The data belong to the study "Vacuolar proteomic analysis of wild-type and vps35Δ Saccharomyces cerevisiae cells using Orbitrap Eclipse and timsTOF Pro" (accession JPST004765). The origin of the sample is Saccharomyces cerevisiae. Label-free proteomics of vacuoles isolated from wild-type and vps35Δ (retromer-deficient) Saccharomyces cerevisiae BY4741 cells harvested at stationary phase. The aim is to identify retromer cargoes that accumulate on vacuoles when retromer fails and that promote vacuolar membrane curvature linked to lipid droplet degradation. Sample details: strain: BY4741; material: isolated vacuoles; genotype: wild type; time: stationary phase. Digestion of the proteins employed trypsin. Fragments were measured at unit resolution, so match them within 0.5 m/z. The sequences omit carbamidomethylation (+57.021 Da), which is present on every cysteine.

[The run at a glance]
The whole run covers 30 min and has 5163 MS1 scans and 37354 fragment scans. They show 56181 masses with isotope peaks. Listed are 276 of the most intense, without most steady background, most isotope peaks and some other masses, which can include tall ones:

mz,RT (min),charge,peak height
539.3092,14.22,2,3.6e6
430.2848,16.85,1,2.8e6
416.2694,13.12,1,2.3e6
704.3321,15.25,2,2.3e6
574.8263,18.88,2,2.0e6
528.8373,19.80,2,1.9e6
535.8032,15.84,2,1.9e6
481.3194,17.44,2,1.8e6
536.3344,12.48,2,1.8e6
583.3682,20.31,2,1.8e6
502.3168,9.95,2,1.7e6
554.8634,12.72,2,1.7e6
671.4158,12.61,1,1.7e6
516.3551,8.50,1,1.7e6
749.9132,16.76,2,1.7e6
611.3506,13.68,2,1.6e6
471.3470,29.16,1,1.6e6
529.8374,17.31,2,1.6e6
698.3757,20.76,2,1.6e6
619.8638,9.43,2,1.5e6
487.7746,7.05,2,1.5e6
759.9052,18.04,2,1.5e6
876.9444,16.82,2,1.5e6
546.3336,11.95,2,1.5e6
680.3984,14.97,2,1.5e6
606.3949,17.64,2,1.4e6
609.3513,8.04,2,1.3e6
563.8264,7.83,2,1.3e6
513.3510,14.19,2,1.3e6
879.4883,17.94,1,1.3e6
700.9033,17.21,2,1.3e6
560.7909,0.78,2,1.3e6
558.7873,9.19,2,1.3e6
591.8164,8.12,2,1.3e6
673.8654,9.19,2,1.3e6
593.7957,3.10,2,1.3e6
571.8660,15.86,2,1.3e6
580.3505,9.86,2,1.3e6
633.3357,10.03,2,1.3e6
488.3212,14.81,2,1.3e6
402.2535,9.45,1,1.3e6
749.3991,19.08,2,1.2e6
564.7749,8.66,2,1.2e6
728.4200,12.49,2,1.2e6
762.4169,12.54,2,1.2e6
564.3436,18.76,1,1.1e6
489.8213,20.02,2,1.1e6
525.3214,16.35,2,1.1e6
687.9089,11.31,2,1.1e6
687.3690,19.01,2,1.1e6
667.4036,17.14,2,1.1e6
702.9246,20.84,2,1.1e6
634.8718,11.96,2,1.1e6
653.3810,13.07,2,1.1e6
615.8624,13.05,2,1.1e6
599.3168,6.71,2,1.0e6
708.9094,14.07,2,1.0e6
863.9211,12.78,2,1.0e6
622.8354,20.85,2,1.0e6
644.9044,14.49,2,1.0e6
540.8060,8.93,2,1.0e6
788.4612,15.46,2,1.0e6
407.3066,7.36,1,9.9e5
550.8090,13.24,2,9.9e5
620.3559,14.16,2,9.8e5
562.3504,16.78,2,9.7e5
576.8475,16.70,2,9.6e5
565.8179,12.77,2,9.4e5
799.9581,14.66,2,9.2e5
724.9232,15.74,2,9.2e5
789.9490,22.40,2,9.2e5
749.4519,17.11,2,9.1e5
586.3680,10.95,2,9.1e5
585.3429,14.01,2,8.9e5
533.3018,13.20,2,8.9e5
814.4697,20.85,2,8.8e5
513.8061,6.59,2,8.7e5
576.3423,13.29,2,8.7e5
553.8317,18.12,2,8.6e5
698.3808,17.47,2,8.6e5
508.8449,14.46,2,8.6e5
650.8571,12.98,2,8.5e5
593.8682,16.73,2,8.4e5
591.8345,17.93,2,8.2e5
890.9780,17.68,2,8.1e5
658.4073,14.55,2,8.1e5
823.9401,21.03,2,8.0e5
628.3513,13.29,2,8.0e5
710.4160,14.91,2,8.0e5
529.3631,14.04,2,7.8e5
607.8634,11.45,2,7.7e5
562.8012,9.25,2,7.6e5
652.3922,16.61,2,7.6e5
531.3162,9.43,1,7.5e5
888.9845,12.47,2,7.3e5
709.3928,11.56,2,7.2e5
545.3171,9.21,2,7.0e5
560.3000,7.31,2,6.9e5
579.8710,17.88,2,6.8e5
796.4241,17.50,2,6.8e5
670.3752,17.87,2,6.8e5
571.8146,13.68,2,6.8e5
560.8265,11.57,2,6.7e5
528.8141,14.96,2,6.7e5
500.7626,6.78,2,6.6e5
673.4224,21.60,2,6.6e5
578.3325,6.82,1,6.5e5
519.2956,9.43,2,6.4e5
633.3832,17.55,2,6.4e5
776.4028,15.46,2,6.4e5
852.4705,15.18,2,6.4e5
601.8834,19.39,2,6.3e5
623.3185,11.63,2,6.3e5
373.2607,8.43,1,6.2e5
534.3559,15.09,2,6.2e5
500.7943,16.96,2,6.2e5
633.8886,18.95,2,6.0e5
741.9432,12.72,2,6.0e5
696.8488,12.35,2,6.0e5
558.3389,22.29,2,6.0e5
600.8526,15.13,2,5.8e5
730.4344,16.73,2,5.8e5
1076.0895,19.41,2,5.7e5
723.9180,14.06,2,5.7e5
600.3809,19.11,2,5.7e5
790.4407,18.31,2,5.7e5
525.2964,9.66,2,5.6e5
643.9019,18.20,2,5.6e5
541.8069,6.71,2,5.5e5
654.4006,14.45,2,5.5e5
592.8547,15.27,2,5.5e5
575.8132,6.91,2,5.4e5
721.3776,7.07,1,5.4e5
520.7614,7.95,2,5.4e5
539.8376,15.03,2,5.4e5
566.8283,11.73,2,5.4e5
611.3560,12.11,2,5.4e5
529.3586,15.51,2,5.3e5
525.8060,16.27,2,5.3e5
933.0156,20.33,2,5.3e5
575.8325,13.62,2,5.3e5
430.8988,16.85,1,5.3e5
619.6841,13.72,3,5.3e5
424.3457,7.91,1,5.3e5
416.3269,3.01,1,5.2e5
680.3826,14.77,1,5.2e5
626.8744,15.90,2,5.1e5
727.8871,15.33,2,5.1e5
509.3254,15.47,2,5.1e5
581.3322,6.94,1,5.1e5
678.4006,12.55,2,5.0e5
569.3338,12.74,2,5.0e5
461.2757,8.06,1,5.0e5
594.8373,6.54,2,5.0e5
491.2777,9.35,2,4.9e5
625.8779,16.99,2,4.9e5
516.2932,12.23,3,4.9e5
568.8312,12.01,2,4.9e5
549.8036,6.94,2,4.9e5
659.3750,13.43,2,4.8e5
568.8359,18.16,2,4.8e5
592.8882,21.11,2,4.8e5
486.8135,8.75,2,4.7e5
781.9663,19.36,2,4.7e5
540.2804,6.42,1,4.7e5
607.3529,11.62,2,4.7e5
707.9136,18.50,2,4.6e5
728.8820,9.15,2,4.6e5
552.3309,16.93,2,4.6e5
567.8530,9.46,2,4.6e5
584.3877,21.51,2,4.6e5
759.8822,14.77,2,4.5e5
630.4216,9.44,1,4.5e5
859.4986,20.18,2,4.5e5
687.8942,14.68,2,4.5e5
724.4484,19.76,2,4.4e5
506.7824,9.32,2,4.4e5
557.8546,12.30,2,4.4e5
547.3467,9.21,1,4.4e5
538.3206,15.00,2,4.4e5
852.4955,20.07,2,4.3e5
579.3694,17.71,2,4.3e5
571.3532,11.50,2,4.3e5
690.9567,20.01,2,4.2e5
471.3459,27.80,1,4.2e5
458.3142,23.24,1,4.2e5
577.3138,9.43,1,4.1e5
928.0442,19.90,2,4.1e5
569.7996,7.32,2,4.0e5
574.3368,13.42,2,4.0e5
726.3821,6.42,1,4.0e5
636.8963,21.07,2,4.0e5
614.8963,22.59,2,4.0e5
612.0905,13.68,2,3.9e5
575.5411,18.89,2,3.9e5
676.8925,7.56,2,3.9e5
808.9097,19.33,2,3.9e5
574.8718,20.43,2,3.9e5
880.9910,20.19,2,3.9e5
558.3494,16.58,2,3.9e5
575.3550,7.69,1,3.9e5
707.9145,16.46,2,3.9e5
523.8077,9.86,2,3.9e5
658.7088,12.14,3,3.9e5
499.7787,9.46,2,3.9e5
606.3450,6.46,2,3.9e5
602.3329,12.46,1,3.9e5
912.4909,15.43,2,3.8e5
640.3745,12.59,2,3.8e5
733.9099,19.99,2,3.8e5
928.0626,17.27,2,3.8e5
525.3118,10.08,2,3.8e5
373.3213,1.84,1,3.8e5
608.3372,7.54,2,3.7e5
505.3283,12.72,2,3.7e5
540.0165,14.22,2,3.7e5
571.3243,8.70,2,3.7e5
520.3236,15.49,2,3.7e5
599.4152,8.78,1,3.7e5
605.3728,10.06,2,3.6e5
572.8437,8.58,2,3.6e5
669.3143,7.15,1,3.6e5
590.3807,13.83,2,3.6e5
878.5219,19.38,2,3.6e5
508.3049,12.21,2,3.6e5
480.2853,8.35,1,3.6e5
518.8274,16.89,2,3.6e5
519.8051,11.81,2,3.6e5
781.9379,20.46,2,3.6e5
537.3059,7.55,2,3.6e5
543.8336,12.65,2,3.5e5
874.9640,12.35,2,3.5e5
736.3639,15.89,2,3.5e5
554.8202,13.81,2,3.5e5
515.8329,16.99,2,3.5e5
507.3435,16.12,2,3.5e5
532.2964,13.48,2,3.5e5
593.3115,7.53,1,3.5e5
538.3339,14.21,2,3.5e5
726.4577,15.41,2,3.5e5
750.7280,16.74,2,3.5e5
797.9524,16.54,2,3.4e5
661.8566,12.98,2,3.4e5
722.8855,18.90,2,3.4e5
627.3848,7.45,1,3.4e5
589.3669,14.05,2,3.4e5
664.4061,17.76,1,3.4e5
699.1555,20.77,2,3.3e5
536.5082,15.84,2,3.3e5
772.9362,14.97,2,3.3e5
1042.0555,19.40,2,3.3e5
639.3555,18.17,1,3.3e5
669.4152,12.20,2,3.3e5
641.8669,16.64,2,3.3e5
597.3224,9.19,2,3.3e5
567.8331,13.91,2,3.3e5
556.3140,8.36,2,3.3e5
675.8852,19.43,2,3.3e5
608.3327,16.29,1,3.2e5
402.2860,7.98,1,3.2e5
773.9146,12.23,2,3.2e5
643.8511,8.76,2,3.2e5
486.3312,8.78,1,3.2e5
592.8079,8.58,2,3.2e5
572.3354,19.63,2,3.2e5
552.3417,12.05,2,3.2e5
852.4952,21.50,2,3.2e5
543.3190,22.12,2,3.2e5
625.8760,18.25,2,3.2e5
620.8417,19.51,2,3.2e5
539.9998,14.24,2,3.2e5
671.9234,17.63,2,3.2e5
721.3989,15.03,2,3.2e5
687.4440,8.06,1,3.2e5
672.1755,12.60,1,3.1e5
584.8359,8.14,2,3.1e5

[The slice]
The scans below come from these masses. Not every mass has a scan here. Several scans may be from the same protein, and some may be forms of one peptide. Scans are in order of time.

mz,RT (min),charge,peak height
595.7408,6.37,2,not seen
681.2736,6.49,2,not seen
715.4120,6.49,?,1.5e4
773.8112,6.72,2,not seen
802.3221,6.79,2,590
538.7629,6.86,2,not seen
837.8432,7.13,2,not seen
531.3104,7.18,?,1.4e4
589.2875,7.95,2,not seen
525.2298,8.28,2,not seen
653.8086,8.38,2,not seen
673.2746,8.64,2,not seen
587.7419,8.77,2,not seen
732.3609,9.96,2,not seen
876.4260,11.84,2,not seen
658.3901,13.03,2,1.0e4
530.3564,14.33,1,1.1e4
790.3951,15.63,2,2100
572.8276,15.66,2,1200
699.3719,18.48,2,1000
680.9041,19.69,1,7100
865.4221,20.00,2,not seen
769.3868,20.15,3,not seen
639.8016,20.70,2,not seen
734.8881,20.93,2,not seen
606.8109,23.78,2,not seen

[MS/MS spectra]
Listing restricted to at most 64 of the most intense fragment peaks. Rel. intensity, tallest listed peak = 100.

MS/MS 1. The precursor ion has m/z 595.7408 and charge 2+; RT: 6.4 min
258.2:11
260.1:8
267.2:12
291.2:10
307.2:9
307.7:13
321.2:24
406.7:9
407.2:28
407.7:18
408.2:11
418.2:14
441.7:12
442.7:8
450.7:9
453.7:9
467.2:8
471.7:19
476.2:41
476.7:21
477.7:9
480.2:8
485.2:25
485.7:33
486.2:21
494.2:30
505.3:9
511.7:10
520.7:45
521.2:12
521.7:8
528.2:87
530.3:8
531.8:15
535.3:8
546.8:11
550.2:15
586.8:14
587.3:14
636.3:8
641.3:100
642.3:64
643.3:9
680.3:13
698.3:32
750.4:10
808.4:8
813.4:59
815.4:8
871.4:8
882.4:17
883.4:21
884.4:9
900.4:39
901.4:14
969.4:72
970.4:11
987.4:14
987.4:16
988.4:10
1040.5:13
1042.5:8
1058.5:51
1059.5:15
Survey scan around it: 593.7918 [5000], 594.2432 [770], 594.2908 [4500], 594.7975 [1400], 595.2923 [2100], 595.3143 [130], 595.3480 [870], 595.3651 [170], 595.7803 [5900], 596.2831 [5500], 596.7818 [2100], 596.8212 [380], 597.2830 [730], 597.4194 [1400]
Peptide: HQM[Oxidation]DLGDSSAN - 99%
From: GTP-binding protein YPT31/YPT8 (YPT31, P38555)
Labelled peaks:
| m/z | ion |
|---|---|
| 291.2 | y(3) |
| 476.2 | y(5)-17 |
| 528.2 | b(4) |
| 550.2 | y(6) |
| 586.8 | parent-18^2 |
| 641.3 | b(5) |
| 680.3 | b(6)-18 |
| 698.3 | b(6) |
| 813.4 | b(7) |
| 882.4 | b(8)-18 |
| 883.4 | b(8)-17 |
| 884.4 | b(8)-17 iso1 |
| 900.4 | b(8) |
| 901.4 | b(8) iso1 |
| 969.4 | b(9)-18 |
| 987.4 | b(9) |
| 988.4 | b(9) iso1 |
| 1040.5 | b(10)-18 |
| 1058.5 | b(10) |
| 1059.5 | b(10) iso1 |

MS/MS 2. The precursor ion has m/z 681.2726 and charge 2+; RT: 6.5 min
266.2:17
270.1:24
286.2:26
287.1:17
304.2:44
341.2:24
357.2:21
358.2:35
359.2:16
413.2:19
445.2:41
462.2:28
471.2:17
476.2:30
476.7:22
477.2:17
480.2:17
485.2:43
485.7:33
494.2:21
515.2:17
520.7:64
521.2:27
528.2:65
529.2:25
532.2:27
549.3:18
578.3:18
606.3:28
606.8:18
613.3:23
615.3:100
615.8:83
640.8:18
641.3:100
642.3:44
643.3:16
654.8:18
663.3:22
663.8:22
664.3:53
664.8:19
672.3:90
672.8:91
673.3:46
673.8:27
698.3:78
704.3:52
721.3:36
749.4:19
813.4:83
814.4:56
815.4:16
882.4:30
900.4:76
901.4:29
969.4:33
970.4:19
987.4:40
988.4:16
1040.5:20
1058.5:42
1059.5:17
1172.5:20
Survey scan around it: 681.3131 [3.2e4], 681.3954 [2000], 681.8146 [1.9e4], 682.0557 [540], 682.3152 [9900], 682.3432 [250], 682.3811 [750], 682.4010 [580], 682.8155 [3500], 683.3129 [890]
Compared with scan 1, the neutral mass is about 171.06 Da heavier. The peaks in common include scan 1's b(4), b(5), b(6), b(7), b(8), b(9) and b(10). Shifted by that mass: scan 1's y(3) to 462.2 (y(5) here), y(6) to 721.3 (y(8) here).
Peptide: HQM[Oxidation]DLGDSSANGN - 99%
From: GTP-binding protein YPT31/YPT8 (YPT31, P38555)
Labelled peaks:
| m/z | ion |
|---|---|
| 266.2 | b(2) |
| 286.2 | y(3)-18 |
| 304.2 | y(3) |
| 357.2 | y(4)-18 |
| 413.2 | b(3) |
| 462.2 | y(5) |
| 494.2 | b(9)^2 |
| 528.2 | b(4) |
| 529.2 | b(4) iso1 |
| 532.2 | y(6)-17 |
| 549.3 | y(6) |
| 613.3 | a(5) |
| 615.3 | b(12)^2 |
| 641.3 | b(5) |
| 642.3 | b(5) iso1 |
| 664.3 | y(7) |
| 672.3 | parent-18^2 |
| 698.3 | b(6) |
| 721.3 | y(8) |
| 813.4 | b(7) |
| 814.4 | b(7) iso1 |
| 882.4 | b(8)-18 |
| 900.4 | b(8) |
| 901.4 | b(8) iso1 |
| 969.4 | b(9)-18 |
| 987.4 | b(9) |
| 988.4 | b(9) iso1 |
| 1040.5 | b(10)-18 |
| 1058.5 | b(10) |
| 1059.5 | b(10) iso1 |
| 1172.5 | b(11) |

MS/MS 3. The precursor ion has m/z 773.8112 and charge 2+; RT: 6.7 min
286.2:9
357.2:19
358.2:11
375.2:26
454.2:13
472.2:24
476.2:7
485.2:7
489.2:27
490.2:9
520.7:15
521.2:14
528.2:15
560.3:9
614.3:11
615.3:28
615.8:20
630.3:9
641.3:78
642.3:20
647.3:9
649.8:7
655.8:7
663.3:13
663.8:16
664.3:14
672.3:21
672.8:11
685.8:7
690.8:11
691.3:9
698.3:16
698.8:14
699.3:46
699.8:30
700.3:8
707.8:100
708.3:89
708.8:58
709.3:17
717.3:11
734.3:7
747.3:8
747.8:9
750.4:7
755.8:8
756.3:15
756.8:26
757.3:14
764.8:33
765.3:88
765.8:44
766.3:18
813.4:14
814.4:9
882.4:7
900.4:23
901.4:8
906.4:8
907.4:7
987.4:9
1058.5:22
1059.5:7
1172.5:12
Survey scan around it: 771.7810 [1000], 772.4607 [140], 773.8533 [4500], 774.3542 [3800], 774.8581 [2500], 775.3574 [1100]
Against scan 2, this peptide measures about 185.08 Da heavier. Shared peaks include that scan's b(5), b(6), b(7), b(8), b(9), b(10), b(11) and b(12)^2. Shifted by that mass: scan 2's y(3) to 489.2 (y(5) here), y(5) to 647.3 (y(7) here), y(6) to 734.3 (y(8) here), y(8) to 906.4 (y(10) here).
Peptide: HQM[Oxidation]DLGDSSANGNAN - 99%
From: GTP-binding protein YPT31/YPT8 (YPT31, P38555)
Labelled peaks:
| m/z | ion |
|---|---|
| 357.2 | y(4)-18 |
| 375.2 | y(4) |
| 472.2 | y(5)-17 |
| 485.2 | b(9)-18^2 |
| 489.2 | y(5) |
| 490.2 | y(5) iso1 |
| 528.2 | b(4) |
| 560.3 | y(6) |
| 615.3 | b(12)^2 |
| 630.3 | y(7)-17 |
| 641.3 | b(5) |
| 642.3 | b(5) iso1 |
| 647.3 | y(7) |
| 672.3 | b(13)^2 |
| 698.3 | b(6) |
| 707.8 | b(14)^2 |
| 717.3 | y(8)-17 |
| 734.3 | y(8) |
| 764.8 | parent-18^2 |
| 813.4 | b(7) |
| 814.4 | b(7) iso1 |
| 882.4 | b(8)-18 |
| 900.4 | b(8) |
| 901.4 | b(8) iso1 |
| 906.4 | y(10) |
| 987.4 | b(9) |
| 1058.5 | b(10) |
| 1059.5 | b(10) iso1 |
| 1172.5 | b(11) |

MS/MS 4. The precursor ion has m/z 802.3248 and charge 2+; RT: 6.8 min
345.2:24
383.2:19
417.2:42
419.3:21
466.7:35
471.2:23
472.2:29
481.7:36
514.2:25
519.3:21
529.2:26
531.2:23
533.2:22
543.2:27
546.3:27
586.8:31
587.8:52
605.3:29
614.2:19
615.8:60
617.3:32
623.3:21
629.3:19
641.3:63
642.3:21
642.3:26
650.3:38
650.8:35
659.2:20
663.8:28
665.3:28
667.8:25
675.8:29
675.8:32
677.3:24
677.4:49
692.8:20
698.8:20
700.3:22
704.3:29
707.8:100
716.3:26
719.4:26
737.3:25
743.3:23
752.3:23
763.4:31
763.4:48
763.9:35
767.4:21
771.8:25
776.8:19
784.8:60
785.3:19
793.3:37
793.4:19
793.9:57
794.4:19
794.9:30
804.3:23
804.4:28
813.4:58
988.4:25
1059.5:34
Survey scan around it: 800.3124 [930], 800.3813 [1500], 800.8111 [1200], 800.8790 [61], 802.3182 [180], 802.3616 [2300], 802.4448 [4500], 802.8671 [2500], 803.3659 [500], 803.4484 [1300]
Relative to scan 3, the neutral mass is about 57.03 Da heavier. Shared peaks include that scan's b(5) and b(7). Moved by the same mass: that scan's y(5) to 546.3 (y(6) here), y(6) to 617.3 (y(7) here), y(7) to 704.3 (y(8) here).
Peptide: HQM[Oxidation]DLGDSSANGNANG - 70%
From: GTP-binding protein YPT31/YPT8 (YPT31, P38555), if the peptide is right
Labelled peaks:
| m/z | ion |
|---|---|
| 529.2 | y(6)-17 |
| 546.3 | y(6) |
| 617.3 | y(7) |
| 623.3 | b(5)-18 |
| 641.3 | b(5) |
| 642.3 | b(5) iso1 |
| 704.3 | y(8) |
| 785.3 | a(7) |
| 793.3 | parent-18^2 |
| 813.4 | b(7) |

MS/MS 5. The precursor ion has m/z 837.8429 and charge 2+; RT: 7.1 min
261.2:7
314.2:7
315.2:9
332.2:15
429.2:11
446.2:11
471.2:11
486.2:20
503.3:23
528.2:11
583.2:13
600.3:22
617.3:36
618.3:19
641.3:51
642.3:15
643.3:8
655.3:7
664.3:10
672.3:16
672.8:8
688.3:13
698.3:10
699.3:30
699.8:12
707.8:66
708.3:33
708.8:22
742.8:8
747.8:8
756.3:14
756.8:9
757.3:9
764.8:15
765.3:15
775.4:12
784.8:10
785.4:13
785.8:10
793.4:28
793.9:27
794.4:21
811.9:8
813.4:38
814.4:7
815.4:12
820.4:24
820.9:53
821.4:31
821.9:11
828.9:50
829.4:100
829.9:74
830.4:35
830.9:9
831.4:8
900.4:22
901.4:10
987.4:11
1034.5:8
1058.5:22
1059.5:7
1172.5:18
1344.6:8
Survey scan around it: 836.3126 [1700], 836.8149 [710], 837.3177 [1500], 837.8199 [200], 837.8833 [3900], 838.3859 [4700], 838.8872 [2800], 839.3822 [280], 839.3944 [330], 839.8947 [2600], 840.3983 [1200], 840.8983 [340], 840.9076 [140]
Compared with scan 3, this peptide measures about 128.06 Da heavier. The peaks in common include that scan's b(6), b(7), b(8), b(9), b(10), b(11), b(13)^2 and b(14)^2. Shifted by that mass: scan 3's y(4) to 503.3 (y(6) here), y(5) to 617.3 (y(7) here), y(6) to 688.3 (y(8) here), y(7) to 775.4 (y(9) here), y(10) to 1034.5 (y(12) here).
Peptide: HQM[Oxidation]DLGDSSANGNANGA - 99%
From: GTP-binding protein YPT31/YPT8 (YPT31, P38555)
Labelled peaks:
| m/z | ion |
|---|---|
| 261.2 | y(3) |
| 314.2 | y(4)-18 |
| 315.2 | y(4)-17 |
| 332.2 | y(4) |
| 429.2 | y(5)-17 |
| 446.2 | y(5) |
| 486.2 | y(6)-17 |
| 503.3 | y(6) |
| 528.2 | b(4) |
| 600.3 | y(7)-17 |
| 617.3 | y(7) |
| 618.3 | y(7) iso1 |
| 641.3 | b(5) |
| 642.3 | b(5) iso1 |
| 672.3 | b(13)^2 |
| 688.3 | y(8) |
| 698.3 | b(6) |
| 707.8 | b(14)^2 |
| 764.8 | b(15)^2 |
| 775.4 | y(9) |
| 785.4 | a(7) |
| 793.4 | b(16)^2 |
| 813.4 | b(7) |
| 814.4 | b(7) iso1 |
| 828.9 | parent-18^2 |
| 900.4 | b(8) |
| 901.4 | b(8) iso1 |
| 987.4 | b(9) |
| 1034.5 | y(12) |
| 1058.5 | b(10) |
| 1059.5 | b(10) iso1 |
| 1172.5 | b(11) |

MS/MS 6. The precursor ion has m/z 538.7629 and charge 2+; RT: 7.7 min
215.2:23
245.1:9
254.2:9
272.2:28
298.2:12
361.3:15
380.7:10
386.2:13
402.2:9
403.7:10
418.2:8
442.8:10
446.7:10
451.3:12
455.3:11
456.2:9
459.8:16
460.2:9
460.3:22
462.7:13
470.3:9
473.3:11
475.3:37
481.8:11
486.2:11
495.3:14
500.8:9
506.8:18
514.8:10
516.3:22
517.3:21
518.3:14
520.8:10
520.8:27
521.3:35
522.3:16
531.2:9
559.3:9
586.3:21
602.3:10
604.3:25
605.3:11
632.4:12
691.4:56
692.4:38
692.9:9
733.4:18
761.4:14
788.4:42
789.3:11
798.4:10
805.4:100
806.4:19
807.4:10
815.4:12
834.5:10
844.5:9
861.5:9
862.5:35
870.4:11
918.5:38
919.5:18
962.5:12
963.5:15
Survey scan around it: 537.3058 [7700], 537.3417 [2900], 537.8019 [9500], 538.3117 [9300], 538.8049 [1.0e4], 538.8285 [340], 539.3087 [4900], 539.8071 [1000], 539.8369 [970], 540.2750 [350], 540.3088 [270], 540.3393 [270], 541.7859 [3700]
Peptide: SALNSENVDK - 99%
From: GTP-binding protein YPT31/YPT8 (YPT31, P38555)
Labelled peaks:
| m/z | ion |
|---|---|
| 245.1 | y(2)-17 |
| 254.2 | b(3)-18 |
| 272.2 | b(3) |
| 361.3 | y(3) |
| 386.2 | b(4) |
| 455.3 | b(5)-18 |
| 459.8 | y(8)^2 |
| 473.3 | b(5) |
| 475.3 | y(4) |
| 495.3 | y(9)^2 |
| 586.3 | y(5)-18 |
| 602.3 | b(6) |
| 604.3 | y(5) |
| 605.3 | y(5) iso1 |
| 691.4 | y(6) |
| 788.4 | y(7)-17 |
| 789.3 | y(7)-17 iso1 |
| 798.4 | b(8)-17 |
| 805.4 | y(7) |
| 806.4 | y(7) iso1 |
| 815.4 | b(8) |
| 918.5 | y(8) |
| 919.5 | y(8) iso1 |

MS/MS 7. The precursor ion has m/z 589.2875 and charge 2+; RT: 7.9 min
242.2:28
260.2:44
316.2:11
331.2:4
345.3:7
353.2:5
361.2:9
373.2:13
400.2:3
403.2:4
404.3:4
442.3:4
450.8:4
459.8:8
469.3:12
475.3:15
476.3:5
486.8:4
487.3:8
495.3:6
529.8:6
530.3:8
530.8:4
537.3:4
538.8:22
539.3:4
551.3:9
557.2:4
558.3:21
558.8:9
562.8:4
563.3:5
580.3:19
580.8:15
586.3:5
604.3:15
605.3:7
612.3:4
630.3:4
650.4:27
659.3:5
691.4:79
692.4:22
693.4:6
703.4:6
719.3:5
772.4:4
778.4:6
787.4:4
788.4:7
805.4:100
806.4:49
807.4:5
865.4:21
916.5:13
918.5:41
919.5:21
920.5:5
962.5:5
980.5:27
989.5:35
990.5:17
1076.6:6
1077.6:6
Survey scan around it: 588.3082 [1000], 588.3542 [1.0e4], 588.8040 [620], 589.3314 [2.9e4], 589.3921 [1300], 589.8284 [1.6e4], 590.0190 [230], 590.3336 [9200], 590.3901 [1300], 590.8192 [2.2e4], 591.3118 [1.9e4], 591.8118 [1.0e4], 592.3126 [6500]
Against scan 6, the neutral mass is about 101.05 Da heavier. Shared peaks include scan 6's y(3), y(4), y(5), y(6), y(7), y(8), y(8)^2 and y(9)^2. Moved by the same mass: that scan's b(3) to 373.2 (b(4) here), b(4) to 487.3 (b(5) here), b(6) to 703.4 (b(7) here), b(8) to 916.5 (b(9) here).
Peptide: TSALNSENVDK - 99%
From: GTP-binding protein YPT31/YPT8 (YPT31, P38555)
Labelled peaks:
| m/z | ion |
|---|---|
| 242.2 | b(3)-18 |
| 260.2 | b(3) |
| 345.3 | a(4) |
| 361.2 | y(3) |
| 373.2 | b(4) |
| 403.2 | y(7)^2 |
| 459.8 | y(8)^2 |
| 469.3 | b(5)-18 |
| 475.3 | y(4) |
| 476.3 | y(4) iso1 |
| 487.3 | b(5) |
| 495.3 | y(9)^2 |
| 538.8 | y(10)^2 |
| 557.2 | b(6)-17 |
| 580.3 | parent-18^2 |
| 586.3 | y(5)-18 |
| 604.3 | y(5) |
| 605.3 | y(5) iso1 |
| 691.4 | y(6) |
| 692.4 | y(6) iso1 |
| 703.4 | b(7) |
| 787.4 | y(7)-18 |
| 788.4 | y(7)-17 |
| 805.4 | y(7) |
| 806.4 | y(7) iso1 |
| 916.5 | b(9) |
| 918.5 | y(8) |
| 919.5 | y(8) iso1 |
| 989.5 | y(9) |
| 990.5 | y(9) iso1 |
| 1076.6 | y(10) |

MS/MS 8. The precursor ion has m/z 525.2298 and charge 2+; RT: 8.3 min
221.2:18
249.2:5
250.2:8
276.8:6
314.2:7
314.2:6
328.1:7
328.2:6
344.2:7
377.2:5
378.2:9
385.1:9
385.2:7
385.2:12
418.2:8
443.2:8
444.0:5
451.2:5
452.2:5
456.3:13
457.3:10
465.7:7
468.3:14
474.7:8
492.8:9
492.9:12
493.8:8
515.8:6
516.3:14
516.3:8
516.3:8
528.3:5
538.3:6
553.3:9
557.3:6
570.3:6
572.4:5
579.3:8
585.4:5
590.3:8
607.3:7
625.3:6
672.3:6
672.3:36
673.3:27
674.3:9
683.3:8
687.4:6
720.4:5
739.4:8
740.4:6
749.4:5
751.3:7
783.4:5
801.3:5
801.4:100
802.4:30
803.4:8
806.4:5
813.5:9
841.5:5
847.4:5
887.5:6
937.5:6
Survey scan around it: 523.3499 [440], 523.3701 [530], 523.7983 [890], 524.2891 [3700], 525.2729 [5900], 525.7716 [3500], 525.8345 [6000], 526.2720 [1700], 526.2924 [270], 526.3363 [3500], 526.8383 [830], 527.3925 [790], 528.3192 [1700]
Peptide: TFESEAAHGT - 90%
From: Isocitrate dehydrogenase [NADP], mitochondrial (IDP1, P21954) (or a close relative)
Labelled peaks:
| m/z | ion |
|---|---|
| 221.2 | a(2) |
| 249.2 | b(2) |
| 314.2 | y(3) |
| 378.2 | b(3) |
| 385.2 | y(4) |
| 456.3 | y(5) |
| 474.7 | y(9)^2 |
| 516.3 | parent-18^2 |
| 585.4 | y(6) |
| 672.3 | y(7) |
| 783.4 | y(8)-18 |
| 801.4 | y(8) |
| 802.4 | y(8) iso1 |

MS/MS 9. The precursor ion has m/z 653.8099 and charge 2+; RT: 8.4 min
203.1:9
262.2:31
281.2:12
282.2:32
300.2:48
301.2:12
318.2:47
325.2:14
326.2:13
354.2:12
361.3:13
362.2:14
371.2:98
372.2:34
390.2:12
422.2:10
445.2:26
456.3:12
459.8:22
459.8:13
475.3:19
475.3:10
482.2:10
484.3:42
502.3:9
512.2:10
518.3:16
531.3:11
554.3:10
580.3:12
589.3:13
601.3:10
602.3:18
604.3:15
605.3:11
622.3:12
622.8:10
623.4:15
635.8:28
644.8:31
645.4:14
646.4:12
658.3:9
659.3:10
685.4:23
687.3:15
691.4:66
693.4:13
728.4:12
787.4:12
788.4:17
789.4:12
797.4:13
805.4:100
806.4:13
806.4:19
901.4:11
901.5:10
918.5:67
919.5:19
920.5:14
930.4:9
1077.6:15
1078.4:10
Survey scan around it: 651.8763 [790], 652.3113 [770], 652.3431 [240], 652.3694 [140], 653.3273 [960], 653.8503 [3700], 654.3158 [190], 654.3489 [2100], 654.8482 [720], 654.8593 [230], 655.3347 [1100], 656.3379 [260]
Compared with scan 7, this peptide measures about 129.04 Da heavier. The peaks in common include that scan's y(3), y(4), y(5), y(6), y(7), y(8) and y(8)^2. Moved by the same mass: scan 7's b(4) to 502.3 (b(5) here).
Peptide: ETSALNSENVDK - 99%
From: GTP-binding protein YPT31/YPT8 (YPT31, P38555)
Labelled peaks:
| m/z | ion |
|---|---|
| 203.1 | a(2) |
| 262.2 | y(2) |
| 300.2 | b(3)-18 |
| 318.2 | b(3) |
| 361.3 | y(3) |
| 371.2 | b(4)-18 |
| 372.2 | b(4)-18 iso1 |
| 459.8 | y(8)^2 |
| 475.3 | y(4) |
| 484.3 | b(5)-18 |
| 502.3 | b(5) |
| 589.3 | y(11)^2 |
| 604.3 | y(5) |
| 644.8 | parent-18^2 |
| 685.4 | b(7)-18 |
| 691.4 | y(6) |
| 787.4 | y(7)-18 |
| 788.4 | y(7)-17 |
| 805.4 | y(7) |
| 806.4 | y(7) iso1 |
| 901.4 | y(8)-17 |
| 918.5 | y(8) |
| 919.5 | y(8) iso1 |

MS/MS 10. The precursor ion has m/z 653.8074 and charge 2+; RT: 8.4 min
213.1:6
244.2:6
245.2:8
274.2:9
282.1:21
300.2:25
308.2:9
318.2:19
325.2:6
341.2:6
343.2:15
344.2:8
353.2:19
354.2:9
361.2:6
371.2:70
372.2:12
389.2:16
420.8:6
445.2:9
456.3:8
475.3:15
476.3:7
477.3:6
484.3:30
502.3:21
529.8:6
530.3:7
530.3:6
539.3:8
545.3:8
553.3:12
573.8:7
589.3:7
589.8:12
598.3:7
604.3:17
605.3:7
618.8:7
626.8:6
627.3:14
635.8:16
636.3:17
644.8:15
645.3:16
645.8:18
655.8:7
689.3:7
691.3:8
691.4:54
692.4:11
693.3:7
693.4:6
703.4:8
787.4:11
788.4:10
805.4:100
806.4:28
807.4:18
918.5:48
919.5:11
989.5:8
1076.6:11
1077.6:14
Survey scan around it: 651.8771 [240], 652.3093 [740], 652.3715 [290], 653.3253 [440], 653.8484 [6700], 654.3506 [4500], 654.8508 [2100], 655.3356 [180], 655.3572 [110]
Same precursor as scan 9 and at about the same time. Shared peaks include scan 9's b(3), b(5), y(4), y(5), y(6), y(7), y(8) and y(11)^2.
Peptide: ETSALNSENVDK - 99%
From: GTP-binding protein YPT31/YPT8 (YPT31, P38555)
Labelled peaks:
| m/z | ion |
|---|---|
| 213.1 | b(2)-18 |
| 244.2 | y(2)-18 |
| 245.2 | y(2)-17 |
| 300.2 | b(3)-18 |
| 318.2 | b(3) |
| 343.2 | y(3)-18 |
| 371.2 | b(4)-18 |
| 372.2 | b(4)-18 iso1 |
| 389.2 | b(4) |
| 475.3 | y(4) |
| 476.3 | y(4) iso1 |
| 484.3 | b(5)-18 |
| 502.3 | b(5) |
| 529.8 | y(10)-18^2 |
| 589.3 | y(11)^2 |
| 598.3 | b(6)-18 |
| 604.3 | y(5) |
| 605.3 | y(5) iso1 |
| 644.8 | parent-18^2 |
| 691.4 | y(6) |
| 692.4 | y(6) iso1 |
| 703.4 | b(7) |
| 787.4 | y(7)-18 |
| 805.4 | y(7) |
| 806.4 | y(7) iso1 |
| 918.5 | y(8) |
| 919.5 | y(8) iso1 |
| 989.5 | y(9) |
| 1076.6 | y(10) |

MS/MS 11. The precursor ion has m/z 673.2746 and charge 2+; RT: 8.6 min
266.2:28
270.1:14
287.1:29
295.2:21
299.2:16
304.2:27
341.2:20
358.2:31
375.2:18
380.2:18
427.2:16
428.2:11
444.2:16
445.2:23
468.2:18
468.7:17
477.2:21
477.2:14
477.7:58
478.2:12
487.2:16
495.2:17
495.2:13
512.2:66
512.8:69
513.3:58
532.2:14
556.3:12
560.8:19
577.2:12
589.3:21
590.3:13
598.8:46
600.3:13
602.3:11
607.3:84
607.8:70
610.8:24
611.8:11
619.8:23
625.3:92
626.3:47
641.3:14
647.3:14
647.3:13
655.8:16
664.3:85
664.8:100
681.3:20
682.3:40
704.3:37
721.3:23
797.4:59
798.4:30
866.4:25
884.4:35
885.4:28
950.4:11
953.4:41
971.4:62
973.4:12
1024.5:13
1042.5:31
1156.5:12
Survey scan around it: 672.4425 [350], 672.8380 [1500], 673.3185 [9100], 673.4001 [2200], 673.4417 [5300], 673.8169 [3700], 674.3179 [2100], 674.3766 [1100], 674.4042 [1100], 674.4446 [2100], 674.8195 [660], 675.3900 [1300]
Relative to scan 2, the neutral mass is about 16.00 Da lighter. The peaks in common include that scan's b(2), y(3) and y(8). Moved by the same mass: scan 2's b(4) to 512.2, b(5) to 625.3, b(6) to 682.3, b(7) to 797.4, b(8) to 884.4.
Peptide: HQMDLGDSSANGN - 99%
From: GTP-binding protein YPT31/YPT8 (YPT31, P38555)
Labelled peaks:
| m/z | ion |
|---|---|
| 266.2 | b(2) |
| 287.1 | y(3)-17 |
| 304.2 | y(3) |
| 358.2 | y(4)-17 |
| 375.2 | y(4) |
| 380.2 | b(3)-17 |
| 444.2 | y(5)-18 |
| 445.2 | y(5)-17 |
| 495.2 | b(4)-17 |
| 512.2 | b(4) |
| 532.2 | y(6)-17 |
| 607.3 | b(5)-18 or b(12)^2 |
| 625.3 | b(5) |
| 626.3 | b(5) iso1 |
| 647.3 | y(7)-17 |
| 682.3 | b(6) |
| 721.3 | y(8) |
| 797.4 | b(7) |
| 798.4 | b(7) iso1 |
| 866.4 | b(8)-18 |
| 884.4 | b(8) |
| 953.4 | b(9)-18 |
| 971.4 | b(9) |
| 1024.5 | b(10)-18 |
| 1042.5 | b(10) |
| 1156.5 | b(11) |

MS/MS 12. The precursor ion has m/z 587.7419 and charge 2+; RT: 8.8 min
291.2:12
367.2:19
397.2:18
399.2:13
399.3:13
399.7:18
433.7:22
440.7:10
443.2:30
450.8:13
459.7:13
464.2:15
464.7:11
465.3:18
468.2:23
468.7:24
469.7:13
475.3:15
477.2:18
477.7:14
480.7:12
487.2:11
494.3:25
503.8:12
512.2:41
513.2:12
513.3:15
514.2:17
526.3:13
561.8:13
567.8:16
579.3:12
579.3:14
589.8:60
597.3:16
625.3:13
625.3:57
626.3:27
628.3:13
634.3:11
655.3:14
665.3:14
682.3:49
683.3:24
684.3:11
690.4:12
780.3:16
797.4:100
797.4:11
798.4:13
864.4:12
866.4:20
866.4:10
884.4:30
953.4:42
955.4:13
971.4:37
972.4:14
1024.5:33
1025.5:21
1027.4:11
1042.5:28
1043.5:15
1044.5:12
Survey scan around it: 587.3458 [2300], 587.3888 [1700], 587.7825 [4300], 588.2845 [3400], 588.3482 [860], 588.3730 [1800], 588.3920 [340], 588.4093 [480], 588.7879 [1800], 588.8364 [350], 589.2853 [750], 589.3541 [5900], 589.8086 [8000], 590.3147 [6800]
Compared with scan 1, the neutral mass is about 16.00 Da lighter. The peaks in common include scan 1's y(3). Moved by the same mass: scan 1's b(4) to 512.2, b(5) to 625.3, b(6) to 682.3, b(7) to 797.4, b(8) to 884.4.
Peptide: HQMDLGDSSAN - 99%
From: GTP-binding protein YPT31/YPT8 (YPT31, P38555)
Labelled peaks:
| m/z | ion |
|---|---|
| 291.2 | y(3) |
| 397.2 | b(3) |
| 512.2 | b(4) |
| 513.2 | b(4) iso1 |
| 625.3 | b(5) |
| 626.3 | b(5) iso1 |
| 665.3 | b(6)-17 |
| 682.3 | b(6) |
| 683.3 | b(6) iso1 |
| 780.3 | b(7)-17 |
| 797.4 | b(7) |
| 866.4 | b(8)-18 |
| 884.4 | b(8) |
| 953.4 | b(9)-18 |
| 971.4 | b(9) |
| 972.4 | b(9) iso1 |
| 1024.5 | b(10)-18 |
| 1042.5 | b(10) |
| 1043.5 | b(10) iso1 |

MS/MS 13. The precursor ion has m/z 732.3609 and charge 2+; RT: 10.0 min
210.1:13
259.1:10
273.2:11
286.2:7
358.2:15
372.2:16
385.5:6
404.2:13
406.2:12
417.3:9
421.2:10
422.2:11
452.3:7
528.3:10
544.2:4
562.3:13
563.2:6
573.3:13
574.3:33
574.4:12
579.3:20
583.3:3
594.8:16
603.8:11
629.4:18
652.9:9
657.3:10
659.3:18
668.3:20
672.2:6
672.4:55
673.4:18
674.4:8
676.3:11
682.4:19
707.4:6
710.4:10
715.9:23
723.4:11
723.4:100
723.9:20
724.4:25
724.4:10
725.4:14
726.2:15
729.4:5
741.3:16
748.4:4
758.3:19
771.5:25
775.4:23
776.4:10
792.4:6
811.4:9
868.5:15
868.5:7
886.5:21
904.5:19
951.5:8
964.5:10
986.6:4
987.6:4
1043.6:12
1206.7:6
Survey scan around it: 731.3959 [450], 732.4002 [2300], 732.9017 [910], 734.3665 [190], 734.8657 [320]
Peptide: QEYGTNVVGGTNPK - 99%
From: Succinate--CoA ligase [ADP-forming] subunit alpha, mitochondrial (LSC1, P53598)
Labelled peaks:
| m/z | ion |
|---|---|
| 358.2 | y(3) |
| 404.2 | b(3)-17 |
| 421.2 | b(3) |
| 562.3 | b(5)-17 |
| 563.2 | b(5)-17 iso1 |
| 573.3 | y(6) |
| 579.3 | b(5) |
| 603.8 | y(12)^2 |
| 668.3 | y(13)^2 |
| 672.4 | y(7) |
| 673.4 | y(7) iso1 |
| 676.3 | b(6)-17 |
| 723.4 | parent-18^2 |
| 771.5 | y(8) |
| 775.4 | b(7)-17 |
| 776.4 | b(7)-17 iso1 |
| 792.4 | b(7) |
| 868.5 | y(9)-17 |
| 986.6 | y(10) |
| 1043.6 | y(11) |
| 1206.7 | y(12) |

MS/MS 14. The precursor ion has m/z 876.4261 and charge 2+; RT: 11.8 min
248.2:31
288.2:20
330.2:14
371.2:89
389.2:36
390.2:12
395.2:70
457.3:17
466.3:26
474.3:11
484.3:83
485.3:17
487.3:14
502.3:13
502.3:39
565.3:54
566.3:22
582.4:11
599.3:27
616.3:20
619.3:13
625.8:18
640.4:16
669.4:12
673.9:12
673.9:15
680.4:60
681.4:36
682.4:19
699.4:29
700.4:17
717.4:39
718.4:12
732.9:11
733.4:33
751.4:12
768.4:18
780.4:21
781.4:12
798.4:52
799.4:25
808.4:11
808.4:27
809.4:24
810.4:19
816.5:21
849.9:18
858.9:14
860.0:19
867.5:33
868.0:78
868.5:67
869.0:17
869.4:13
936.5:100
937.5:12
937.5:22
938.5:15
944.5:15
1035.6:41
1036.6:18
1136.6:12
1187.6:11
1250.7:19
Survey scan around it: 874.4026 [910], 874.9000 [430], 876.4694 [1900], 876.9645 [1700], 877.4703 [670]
Peptide: ESATLNTVQQDGIM[Oxidation]TK - 99%
From: Isocitrate dehydrogenase [NADP], mitochondrial (IDP1, P21954)
Labelled peaks:
| m/z | ion |
|---|---|
| 248.2 | y(2) |
| 288.2 | b(3) |
| 371.2 | b(4)-18 |
| 389.2 | b(4) |
| 390.2 | b(4) iso1 |
| 395.2 | y(3) |
| 474.3 | a(5) |
| 484.3 | b(5)-18 |
| 485.3 | b(5)-18 iso1 |
| 502.3 | b(5) |
| 565.3 | y(5) |
| 566.3 | y(5) iso1 |
| 599.3 | b(6)-17 |
| 616.3 | b(6) |
| 625.8 | y(11)^2 |
| 680.4 | y(6) |
| 699.4 | b(7)-18 |
| 717.4 | b(7) |
| 718.4 | b(7) iso1 |
| 732.9 | y(13)^2 |
| 768.4 | y(14)^2 |
| 798.4 | b(8)-18 |
| 808.4 | y(7) |
| 816.5 | b(8) |
| 867.5 | parent-18^2 |
| 936.5 | y(8) |
| 937.5 | y(8) iso1 |
| 944.5 | b(9) |
| 1035.6 | y(9) |
| 1036.6 | y(9) iso1 |
| 1136.6 | y(10) |
| 1187.6 | b(11) |
| 1250.7 | y(11) |

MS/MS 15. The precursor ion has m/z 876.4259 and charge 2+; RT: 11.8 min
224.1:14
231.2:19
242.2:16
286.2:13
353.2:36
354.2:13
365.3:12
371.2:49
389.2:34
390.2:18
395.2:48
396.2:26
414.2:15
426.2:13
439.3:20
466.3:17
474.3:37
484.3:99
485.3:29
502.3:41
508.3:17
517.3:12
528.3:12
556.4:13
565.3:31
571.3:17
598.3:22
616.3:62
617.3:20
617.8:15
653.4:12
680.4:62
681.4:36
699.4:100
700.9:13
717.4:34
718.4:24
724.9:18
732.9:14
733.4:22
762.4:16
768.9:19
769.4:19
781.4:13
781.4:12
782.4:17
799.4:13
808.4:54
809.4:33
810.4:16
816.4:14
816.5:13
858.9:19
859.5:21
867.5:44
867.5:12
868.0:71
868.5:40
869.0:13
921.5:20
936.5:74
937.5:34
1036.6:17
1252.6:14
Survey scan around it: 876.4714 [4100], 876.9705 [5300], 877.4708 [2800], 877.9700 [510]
The same precursor as scan 14 and at about the same time. Shared peaks include that scan's b(7), b(8), y(3), y(5), y(6), y(7), y(8) and y(13)^2.
Peptide: ESATLNTVQQDGIM[Oxidation]TK - 99%
From: Isocitrate dehydrogenase [NADP], mitochondrial (IDP1, P21954)
Labelled peaks:
| m/z | ion |
|---|---|
| 231.2 | y(2)-17 |
| 371.2 | b(4)-18 |
| 389.2 | b(4) |
| 395.2 | y(3) |
| 474.3 | a(5) |
| 484.3 | b(5)-18 |
| 485.3 | b(5)-18 iso1 |
| 502.3 | b(5) |
| 508.3 | y(4) |
| 565.3 | y(5) |
| 598.3 | b(6)-18 |
| 616.3 | b(6) |
| 617.3 | b(6) iso1 |
| 680.4 | y(6) |
| 681.4 | y(6) iso1 |
| 699.4 | b(7)-18 |
| 717.4 | b(7) |
| 732.9 | y(13)^2 |
| 799.4 | b(8)-17 |
| 808.4 | y(7) |
| 809.4 | y(7) iso1 |
| 816.4 | b(8) |
| 867.5 | parent-18^2 |
| 936.5 | y(8) |
| 937.5 | y(8) iso1 |

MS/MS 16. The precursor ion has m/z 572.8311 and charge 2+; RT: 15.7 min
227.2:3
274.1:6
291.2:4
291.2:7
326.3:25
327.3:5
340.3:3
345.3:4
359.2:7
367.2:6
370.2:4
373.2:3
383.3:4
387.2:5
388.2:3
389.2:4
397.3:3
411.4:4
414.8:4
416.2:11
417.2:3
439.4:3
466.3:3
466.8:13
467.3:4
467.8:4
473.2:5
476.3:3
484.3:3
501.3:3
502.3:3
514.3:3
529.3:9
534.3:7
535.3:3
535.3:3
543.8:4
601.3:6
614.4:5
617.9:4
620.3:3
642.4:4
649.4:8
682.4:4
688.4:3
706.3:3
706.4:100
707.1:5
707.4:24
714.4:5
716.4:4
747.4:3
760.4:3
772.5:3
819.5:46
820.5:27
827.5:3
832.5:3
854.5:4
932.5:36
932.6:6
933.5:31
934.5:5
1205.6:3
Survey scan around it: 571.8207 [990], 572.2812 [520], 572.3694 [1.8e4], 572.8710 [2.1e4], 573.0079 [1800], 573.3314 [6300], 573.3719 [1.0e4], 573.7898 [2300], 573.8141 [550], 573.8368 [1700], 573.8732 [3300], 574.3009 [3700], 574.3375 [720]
Peptide: IVLIGDSGVGKS - 99%
From: GTP-binding protein YPT31/YPT8 (YPT31, P38555) (or a close relative)
Labelled peaks:
| m/z | ion |
|---|---|
| 274.1 | y(3)-17 |
| 291.2 | y(3) |
| 326.3 | b(3) |
| 373.2 | y(4)-17 |
| 411.4 | a(4) |
| 439.4 | b(4) |
| 466.8 | y(10)^2 |
| 534.3 | y(6) |
| 535.3 | y(6) iso1 |
| 649.4 | y(7) |
| 688.4 | y(8)-18 |
| 706.4 | y(8) |
| 819.5 | y(9) |
| 820.5 | y(9) iso1 |
| 854.5 | b(9) |
| 932.5 | y(10) |

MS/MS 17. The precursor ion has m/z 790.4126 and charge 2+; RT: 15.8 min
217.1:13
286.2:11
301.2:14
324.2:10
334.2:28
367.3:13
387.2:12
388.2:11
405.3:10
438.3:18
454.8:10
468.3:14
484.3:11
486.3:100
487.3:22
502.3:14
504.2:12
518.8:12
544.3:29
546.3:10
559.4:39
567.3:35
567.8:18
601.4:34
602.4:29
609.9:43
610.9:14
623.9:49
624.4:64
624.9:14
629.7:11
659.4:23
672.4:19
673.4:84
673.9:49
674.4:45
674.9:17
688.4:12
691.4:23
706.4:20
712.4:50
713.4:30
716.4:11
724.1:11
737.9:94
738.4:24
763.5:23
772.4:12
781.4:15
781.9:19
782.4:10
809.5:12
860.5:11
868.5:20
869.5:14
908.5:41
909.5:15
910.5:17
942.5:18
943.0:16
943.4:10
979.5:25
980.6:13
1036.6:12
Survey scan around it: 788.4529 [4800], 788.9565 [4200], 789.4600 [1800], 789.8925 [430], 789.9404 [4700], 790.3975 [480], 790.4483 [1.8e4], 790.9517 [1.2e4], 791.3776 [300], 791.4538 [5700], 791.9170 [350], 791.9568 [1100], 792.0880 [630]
Peptide: KEEVPEPVAGPIVES - 99%
From: Cruciform DNA-recognizing protein 1 (CRP1, P38845)
Labelled peaks:
| m/z | ion |
|---|---|
| 217.1 | y(2)-18 |
| 334.2 | y(3) |
| 387.2 | b(3) |
| 468.3 | b(4)-18 |
| 486.3 | b(4) |
| 487.3 | b(4) iso1 |
| 544.3 | y(5) |
| 567.3 | b(11)^2 |
| 601.4 | y(6) |
| 623.9 | b(12)^2 |
| 672.4 | y(7) |
| 673.4 | b(13)^2 |
| 712.4 | b(6) |
| 713.4 | b(6) iso1 |
| 737.9 | b(14)^2 |
| 809.5 | b(7) |
| 868.5 | y(9) |
| 908.5 | b(8) |
| 909.5 | b(8) iso1 |
| 979.5 | b(9) |
| 980.6 | b(9) iso1 |
| 1036.6 | b(10) |

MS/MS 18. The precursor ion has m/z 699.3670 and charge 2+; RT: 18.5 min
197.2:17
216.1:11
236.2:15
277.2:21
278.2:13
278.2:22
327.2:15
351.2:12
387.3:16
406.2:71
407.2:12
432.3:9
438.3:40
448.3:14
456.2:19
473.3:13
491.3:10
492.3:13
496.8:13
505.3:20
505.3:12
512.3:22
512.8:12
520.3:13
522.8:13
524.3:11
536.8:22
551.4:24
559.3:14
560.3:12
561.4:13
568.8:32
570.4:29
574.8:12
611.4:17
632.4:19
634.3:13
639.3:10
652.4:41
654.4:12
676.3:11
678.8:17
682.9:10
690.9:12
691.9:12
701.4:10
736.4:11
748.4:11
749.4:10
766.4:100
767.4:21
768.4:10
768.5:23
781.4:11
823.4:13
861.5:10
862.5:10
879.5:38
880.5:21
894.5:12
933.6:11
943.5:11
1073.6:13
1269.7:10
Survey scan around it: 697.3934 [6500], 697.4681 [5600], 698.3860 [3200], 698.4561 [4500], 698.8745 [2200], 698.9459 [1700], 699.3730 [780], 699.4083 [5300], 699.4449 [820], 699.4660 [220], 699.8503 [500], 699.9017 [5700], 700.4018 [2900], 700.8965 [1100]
Peptide: FEELINTIYQK - 99%
From: GTP-binding protein YPT31/YPT8 (YPT31, P38555)
Labelled peaks:
| m/z | ion |
|---|---|
| 277.2 | b(2) |
| 406.2 | b(3) |
| 407.2 | b(3) iso1 |
| 438.3 | y(3) |
| 491.3 | a(4) |
| 496.8 | y(8)^2 |
| 551.4 | y(4) |
| 561.4 | y(9)^2 |
| 632.4 | b(5) |
| 652.4 | y(5) |
| 748.4 | y(6)-18 |
| 766.4 | y(6) |
| 767.4 | y(6) iso1 |
| 861.5 | y(7)-18 |
| 862.5 | y(7)-17 |
| 879.5 | y(7) |
| 880.5 | y(7) iso1 |
| 943.5 | b(8)-17 |

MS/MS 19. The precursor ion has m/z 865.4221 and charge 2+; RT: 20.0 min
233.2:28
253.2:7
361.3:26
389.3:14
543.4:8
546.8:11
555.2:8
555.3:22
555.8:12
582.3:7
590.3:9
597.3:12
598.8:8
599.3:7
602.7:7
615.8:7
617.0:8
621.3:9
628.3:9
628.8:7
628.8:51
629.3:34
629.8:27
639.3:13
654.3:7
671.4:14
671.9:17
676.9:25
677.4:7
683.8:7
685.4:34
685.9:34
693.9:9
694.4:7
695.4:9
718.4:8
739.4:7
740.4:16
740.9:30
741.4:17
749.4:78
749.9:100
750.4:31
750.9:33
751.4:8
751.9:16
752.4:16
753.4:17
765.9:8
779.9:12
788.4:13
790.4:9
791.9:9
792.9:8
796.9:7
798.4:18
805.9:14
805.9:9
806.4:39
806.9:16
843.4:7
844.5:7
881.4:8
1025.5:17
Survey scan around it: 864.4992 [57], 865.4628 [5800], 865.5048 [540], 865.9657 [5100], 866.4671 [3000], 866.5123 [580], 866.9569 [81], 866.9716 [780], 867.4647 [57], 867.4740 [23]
Peptide: EHVSEGIENNFLQIT - 99%
From: Cruciform DNA-recognizing protein 1 (CRP1, P38845)
Labelled peaks:
| m/z | ion |
|---|---|
| 233.2 | y(2) |
| 361.3 | y(3) |
| 582.3 | b(5) |
| 621.3 | y(5) or b(6)-18 |
| 628.8 | b(11)^2 |
| 639.3 | b(6) |
| 685.4 | b(12)^2 |
| 718.4 | y(6)-17 |
| 749.4 | b(13)^2 |
| 752.4 | b(7) |
| 881.4 | b(8) |

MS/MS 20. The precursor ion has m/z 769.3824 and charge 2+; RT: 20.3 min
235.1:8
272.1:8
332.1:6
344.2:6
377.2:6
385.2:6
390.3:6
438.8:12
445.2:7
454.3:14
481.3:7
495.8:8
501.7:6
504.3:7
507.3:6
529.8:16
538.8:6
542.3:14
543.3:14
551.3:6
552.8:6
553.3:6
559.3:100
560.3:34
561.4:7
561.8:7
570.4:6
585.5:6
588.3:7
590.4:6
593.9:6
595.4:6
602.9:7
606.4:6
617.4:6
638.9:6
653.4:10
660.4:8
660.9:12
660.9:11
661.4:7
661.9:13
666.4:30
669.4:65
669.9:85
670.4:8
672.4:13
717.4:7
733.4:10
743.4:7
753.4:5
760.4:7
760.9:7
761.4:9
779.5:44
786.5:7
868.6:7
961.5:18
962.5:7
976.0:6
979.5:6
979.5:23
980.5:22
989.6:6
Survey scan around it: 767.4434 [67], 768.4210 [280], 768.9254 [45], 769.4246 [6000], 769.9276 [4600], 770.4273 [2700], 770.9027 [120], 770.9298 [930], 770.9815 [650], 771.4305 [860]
Peptide: EAPGNFHILPIDQS - 75%
From: Cruciform DNA-recognizing protein 1 (CRP1, P38845), if the peptide is right
Labelled peaks:
| m/z | ion |
|---|---|
| 332.1 | y(3)-17 |
| 445.2 | y(4)-17 |
| 542.3 | y(5)-17 |
| 559.3 | y(5) |
| 560.3 | y(5) iso1 |
| 588.3 | a(6) |
| 660.4 | y(12)-18^2 |
| 669.4 | y(12)^2 |
| 672.4 | y(6) |
| 753.4 | b(7) |
| 961.5 | b(9)-18 |
| 979.5 | b(9) |

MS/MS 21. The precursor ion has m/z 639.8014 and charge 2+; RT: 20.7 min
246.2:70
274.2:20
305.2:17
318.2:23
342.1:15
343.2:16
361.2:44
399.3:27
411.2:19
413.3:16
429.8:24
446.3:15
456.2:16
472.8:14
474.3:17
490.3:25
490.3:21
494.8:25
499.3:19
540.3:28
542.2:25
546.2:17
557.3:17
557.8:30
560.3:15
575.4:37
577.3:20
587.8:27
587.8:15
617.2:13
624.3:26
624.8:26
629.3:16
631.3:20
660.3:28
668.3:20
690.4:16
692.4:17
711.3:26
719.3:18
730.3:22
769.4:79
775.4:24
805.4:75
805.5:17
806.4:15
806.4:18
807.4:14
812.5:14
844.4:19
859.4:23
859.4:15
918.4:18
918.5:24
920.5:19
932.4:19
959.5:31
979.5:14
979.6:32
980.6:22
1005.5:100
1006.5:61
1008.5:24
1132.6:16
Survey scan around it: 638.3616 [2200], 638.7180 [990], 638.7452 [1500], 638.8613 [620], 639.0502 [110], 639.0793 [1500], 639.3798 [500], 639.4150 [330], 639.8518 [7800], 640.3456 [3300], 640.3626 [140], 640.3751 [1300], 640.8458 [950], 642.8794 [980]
Peptide: SWSIDDEWLK - 99%
From: Nuclear localization sequence-binding protein (NSR1, P27476)
Labelled peaks:
| m/z | ion |
|---|---|
| 246.2 | a(2) |
| 274.2 | b(2) |
| 343.2 | b(3)-18 |
| 361.2 | b(3) |
| 446.3 | y(3) |
| 456.2 | b(4)-18 |
| 474.3 | b(4) |
| 557.3 | y(4)-18 |
| 575.4 | y(4) |
| 690.4 | y(5) |
| 805.4 | y(6) |
| 918.5 | y(7) |
| 1005.5 | y(8) |
| 1006.5 | y(8) iso1 |
| 1132.6 | b(9) |

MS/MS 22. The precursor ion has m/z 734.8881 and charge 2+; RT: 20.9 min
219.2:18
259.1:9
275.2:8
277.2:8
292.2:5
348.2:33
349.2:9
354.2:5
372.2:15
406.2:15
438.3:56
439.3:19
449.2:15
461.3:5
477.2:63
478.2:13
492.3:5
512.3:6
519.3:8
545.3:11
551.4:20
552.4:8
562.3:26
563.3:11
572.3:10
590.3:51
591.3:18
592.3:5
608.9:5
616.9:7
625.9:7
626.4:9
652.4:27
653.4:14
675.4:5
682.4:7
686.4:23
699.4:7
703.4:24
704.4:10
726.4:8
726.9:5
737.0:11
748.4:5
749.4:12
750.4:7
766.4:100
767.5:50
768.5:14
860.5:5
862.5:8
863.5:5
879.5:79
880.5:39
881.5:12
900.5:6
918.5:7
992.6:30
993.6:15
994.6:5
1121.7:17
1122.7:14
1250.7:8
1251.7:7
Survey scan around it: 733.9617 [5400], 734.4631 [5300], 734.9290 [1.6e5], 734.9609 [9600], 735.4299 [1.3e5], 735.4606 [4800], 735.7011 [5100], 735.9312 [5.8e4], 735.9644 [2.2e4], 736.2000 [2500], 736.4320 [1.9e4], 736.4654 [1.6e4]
Against scan 18, this peptide measures about 71.04 Da heavier. Shared peaks include scan 18's y(3), y(4), y(5), y(6) and y(7). Shifted by that mass: scan 18's b(2) to 348.2 (b(3) here), b(3) to 477.2 (b(4) here), b(5) to 703.4 (b(6) here).
Peptide: AFEELINTIYQK - 99%
From: GTP-binding protein YPT31/YPT8 (YPT31, P38555)
Labelled peaks:
| m/z | ion |
|---|---|
| 219.2 | b(2) |
| 275.2 | y(2) |
| 348.2 | b(3) |
| 438.3 | y(3) |
| 439.3 | y(3) iso1 |
| 449.2 | a(4) |
| 477.2 | b(4) |
| 478.2 | b(4) iso1 |
| 551.4 | y(4) |
| 552.4 | y(4) iso1 |
| 562.3 | a(5) |
| 572.3 | b(5)-18 |
| 590.3 | b(5) |
| 591.3 | b(5) iso1 |
| 616.9 | y(10)-18^2 |
| 625.9 | y(10)^2 |
| 652.4 | y(5) |
| 653.4 | y(5) iso1 |
| 675.4 | a(6) |
| 699.4 | y(11)^2 |
| 703.4 | b(6) |
| 704.4 | b(6) iso1 |
| 748.4 | y(6)-18 |
| 749.4 | y(6)-17 |
| 750.4 | y(6)-17 iso1 |
| 766.4 | y(6) |
| 767.5 | y(6) iso1 |
| 862.5 | y(7)-17 |
| 863.5 | y(7)-17 iso1 |
| 879.5 | y(7) |
| 880.5 | y(7) iso1 |
| 900.5 | b(8)-18 |
| 918.5 | b(8) |
| 992.6 | y(8) |
| 993.6 | y(8) iso1 |
| 1121.7 | y(9) |
| 1122.7 | y(9) iso1 |
| 1250.7 | y(10) |
| 1251.7 | y(10) iso1 |

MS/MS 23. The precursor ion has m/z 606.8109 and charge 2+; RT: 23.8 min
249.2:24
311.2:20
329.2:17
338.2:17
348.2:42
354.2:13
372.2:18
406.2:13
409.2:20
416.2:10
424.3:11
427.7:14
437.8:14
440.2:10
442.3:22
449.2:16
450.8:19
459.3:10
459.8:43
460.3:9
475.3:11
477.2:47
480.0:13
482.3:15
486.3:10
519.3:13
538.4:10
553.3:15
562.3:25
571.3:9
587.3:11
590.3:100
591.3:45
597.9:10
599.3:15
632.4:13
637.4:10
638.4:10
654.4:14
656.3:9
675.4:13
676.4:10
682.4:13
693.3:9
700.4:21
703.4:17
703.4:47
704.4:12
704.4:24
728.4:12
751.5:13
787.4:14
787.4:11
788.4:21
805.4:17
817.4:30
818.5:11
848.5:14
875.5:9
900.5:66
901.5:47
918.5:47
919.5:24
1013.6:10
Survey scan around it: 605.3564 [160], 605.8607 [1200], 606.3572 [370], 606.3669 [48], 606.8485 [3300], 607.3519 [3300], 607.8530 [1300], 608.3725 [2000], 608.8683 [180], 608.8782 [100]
Against scan 22, this peptide measures about 256.15 Da lighter. Shared peaks include scan 22's b(3), b(4), b(5), b(6) and b(8).
Peptide: AFEELINTIY - 99%
From: GTP-binding protein YPT31/YPT8 (YPT31, P38555)
Labelled peaks:
| m/z | ion |
|---|---|
| 348.2 | b(3) |
| 449.2 | a(4) |
| 459.3 | b(4)-18 |
| 477.2 | b(4) |
| 590.3 | b(5) |
| 591.3 | b(5) iso1 |
| 597.9 | parent-18^2 |
| 703.4 | b(6) |
| 704.4 | b(6) iso1 |
| 817.4 | b(7) |
| 818.5 | b(7) iso1 |
| 848.5 | y(7)-17 |
| 900.5 | b(8)-18 |
| 901.5 | b(8)-18 iso1 |
| 918.5 | b(8) |
| 919.5 | b(8) iso1 |
| 1013.6 | b(9)-18 |

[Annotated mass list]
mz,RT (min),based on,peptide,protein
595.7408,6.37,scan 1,HQM[Oxidation]DLGDSSAN,YPT31
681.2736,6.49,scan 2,HQM[Oxidation]DLGDSSANGN,YPT31
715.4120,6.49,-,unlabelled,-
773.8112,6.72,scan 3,HQM[Oxidation]DLGDSSANGNAN,YPT31
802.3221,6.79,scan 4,HQM[Oxidation]DLGDSSANGNANG (uncertain),"YPT31, if the peptide is right"
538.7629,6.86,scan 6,SALNSENVDK,YPT31
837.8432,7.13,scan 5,HQM[Oxidation]DLGDSSANGNANGA,YPT31
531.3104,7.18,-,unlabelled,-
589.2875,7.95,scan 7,TSALNSENVDK,YPT31
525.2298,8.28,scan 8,TFESEAAHGT,IDP1 (or a close relative)
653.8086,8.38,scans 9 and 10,ETSALNSENVDK,YPT31
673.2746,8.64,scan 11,HQMDLGDSSANGN,YPT31
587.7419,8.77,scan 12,HQMDLGDSSAN,YPT31
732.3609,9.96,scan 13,QEYGTNVVGGTNPK,LSC1
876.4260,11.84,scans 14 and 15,ESATLNTVQQDGIM[Oxidation]TK,IDP1
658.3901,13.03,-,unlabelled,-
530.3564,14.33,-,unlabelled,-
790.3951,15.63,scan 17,KEEVPEPVAGPIVES,CRP1
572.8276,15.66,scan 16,IVLIGDSGVGKS,YPT31 (or a close relative)
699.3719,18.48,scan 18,FEELINTIYQK,YPT31
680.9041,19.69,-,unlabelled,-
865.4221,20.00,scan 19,EHVSEGIENNFLQIT,CRP1
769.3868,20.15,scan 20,EAPGNFHILPIDQS (uncertain),"CRP1, if the peptide is right"
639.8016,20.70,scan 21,SWSIDDEWLK,NSR1
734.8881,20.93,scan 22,AFEELINTIYQK,YPT31
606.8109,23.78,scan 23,AFEELINTIY,YPT31

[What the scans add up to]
- Scans 1, 2, 3, 5, 6, 7, 9, 10, 11, 12, 16, 18, 22 and 23: 11 peptides of GTP-binding protein YPT31/YPT8 (YPT31, P38555). These scans cover residues 16-27, 154-177 and 181-197 of its 223 residues. 1 of the peptides could also come from a close relative. Scan 4 may belong here too.
- Scans 8, 14 and 15: 2 peptides of Isocitrate dehydrogenase [NADP], mitochondrial (IDP1, P21954). These scans cover residues 319-328 and 377-392 of its 428 residues. 1 of the peptides could also come from a close relative.
- Scans 17 and 19: 2 peptides of Cruciform DNA-recognizing protein 1 (CRP1, P38845). These scans cover residues 77-91 and 251-265 of its 465 residues. Scan 20 may belong here too.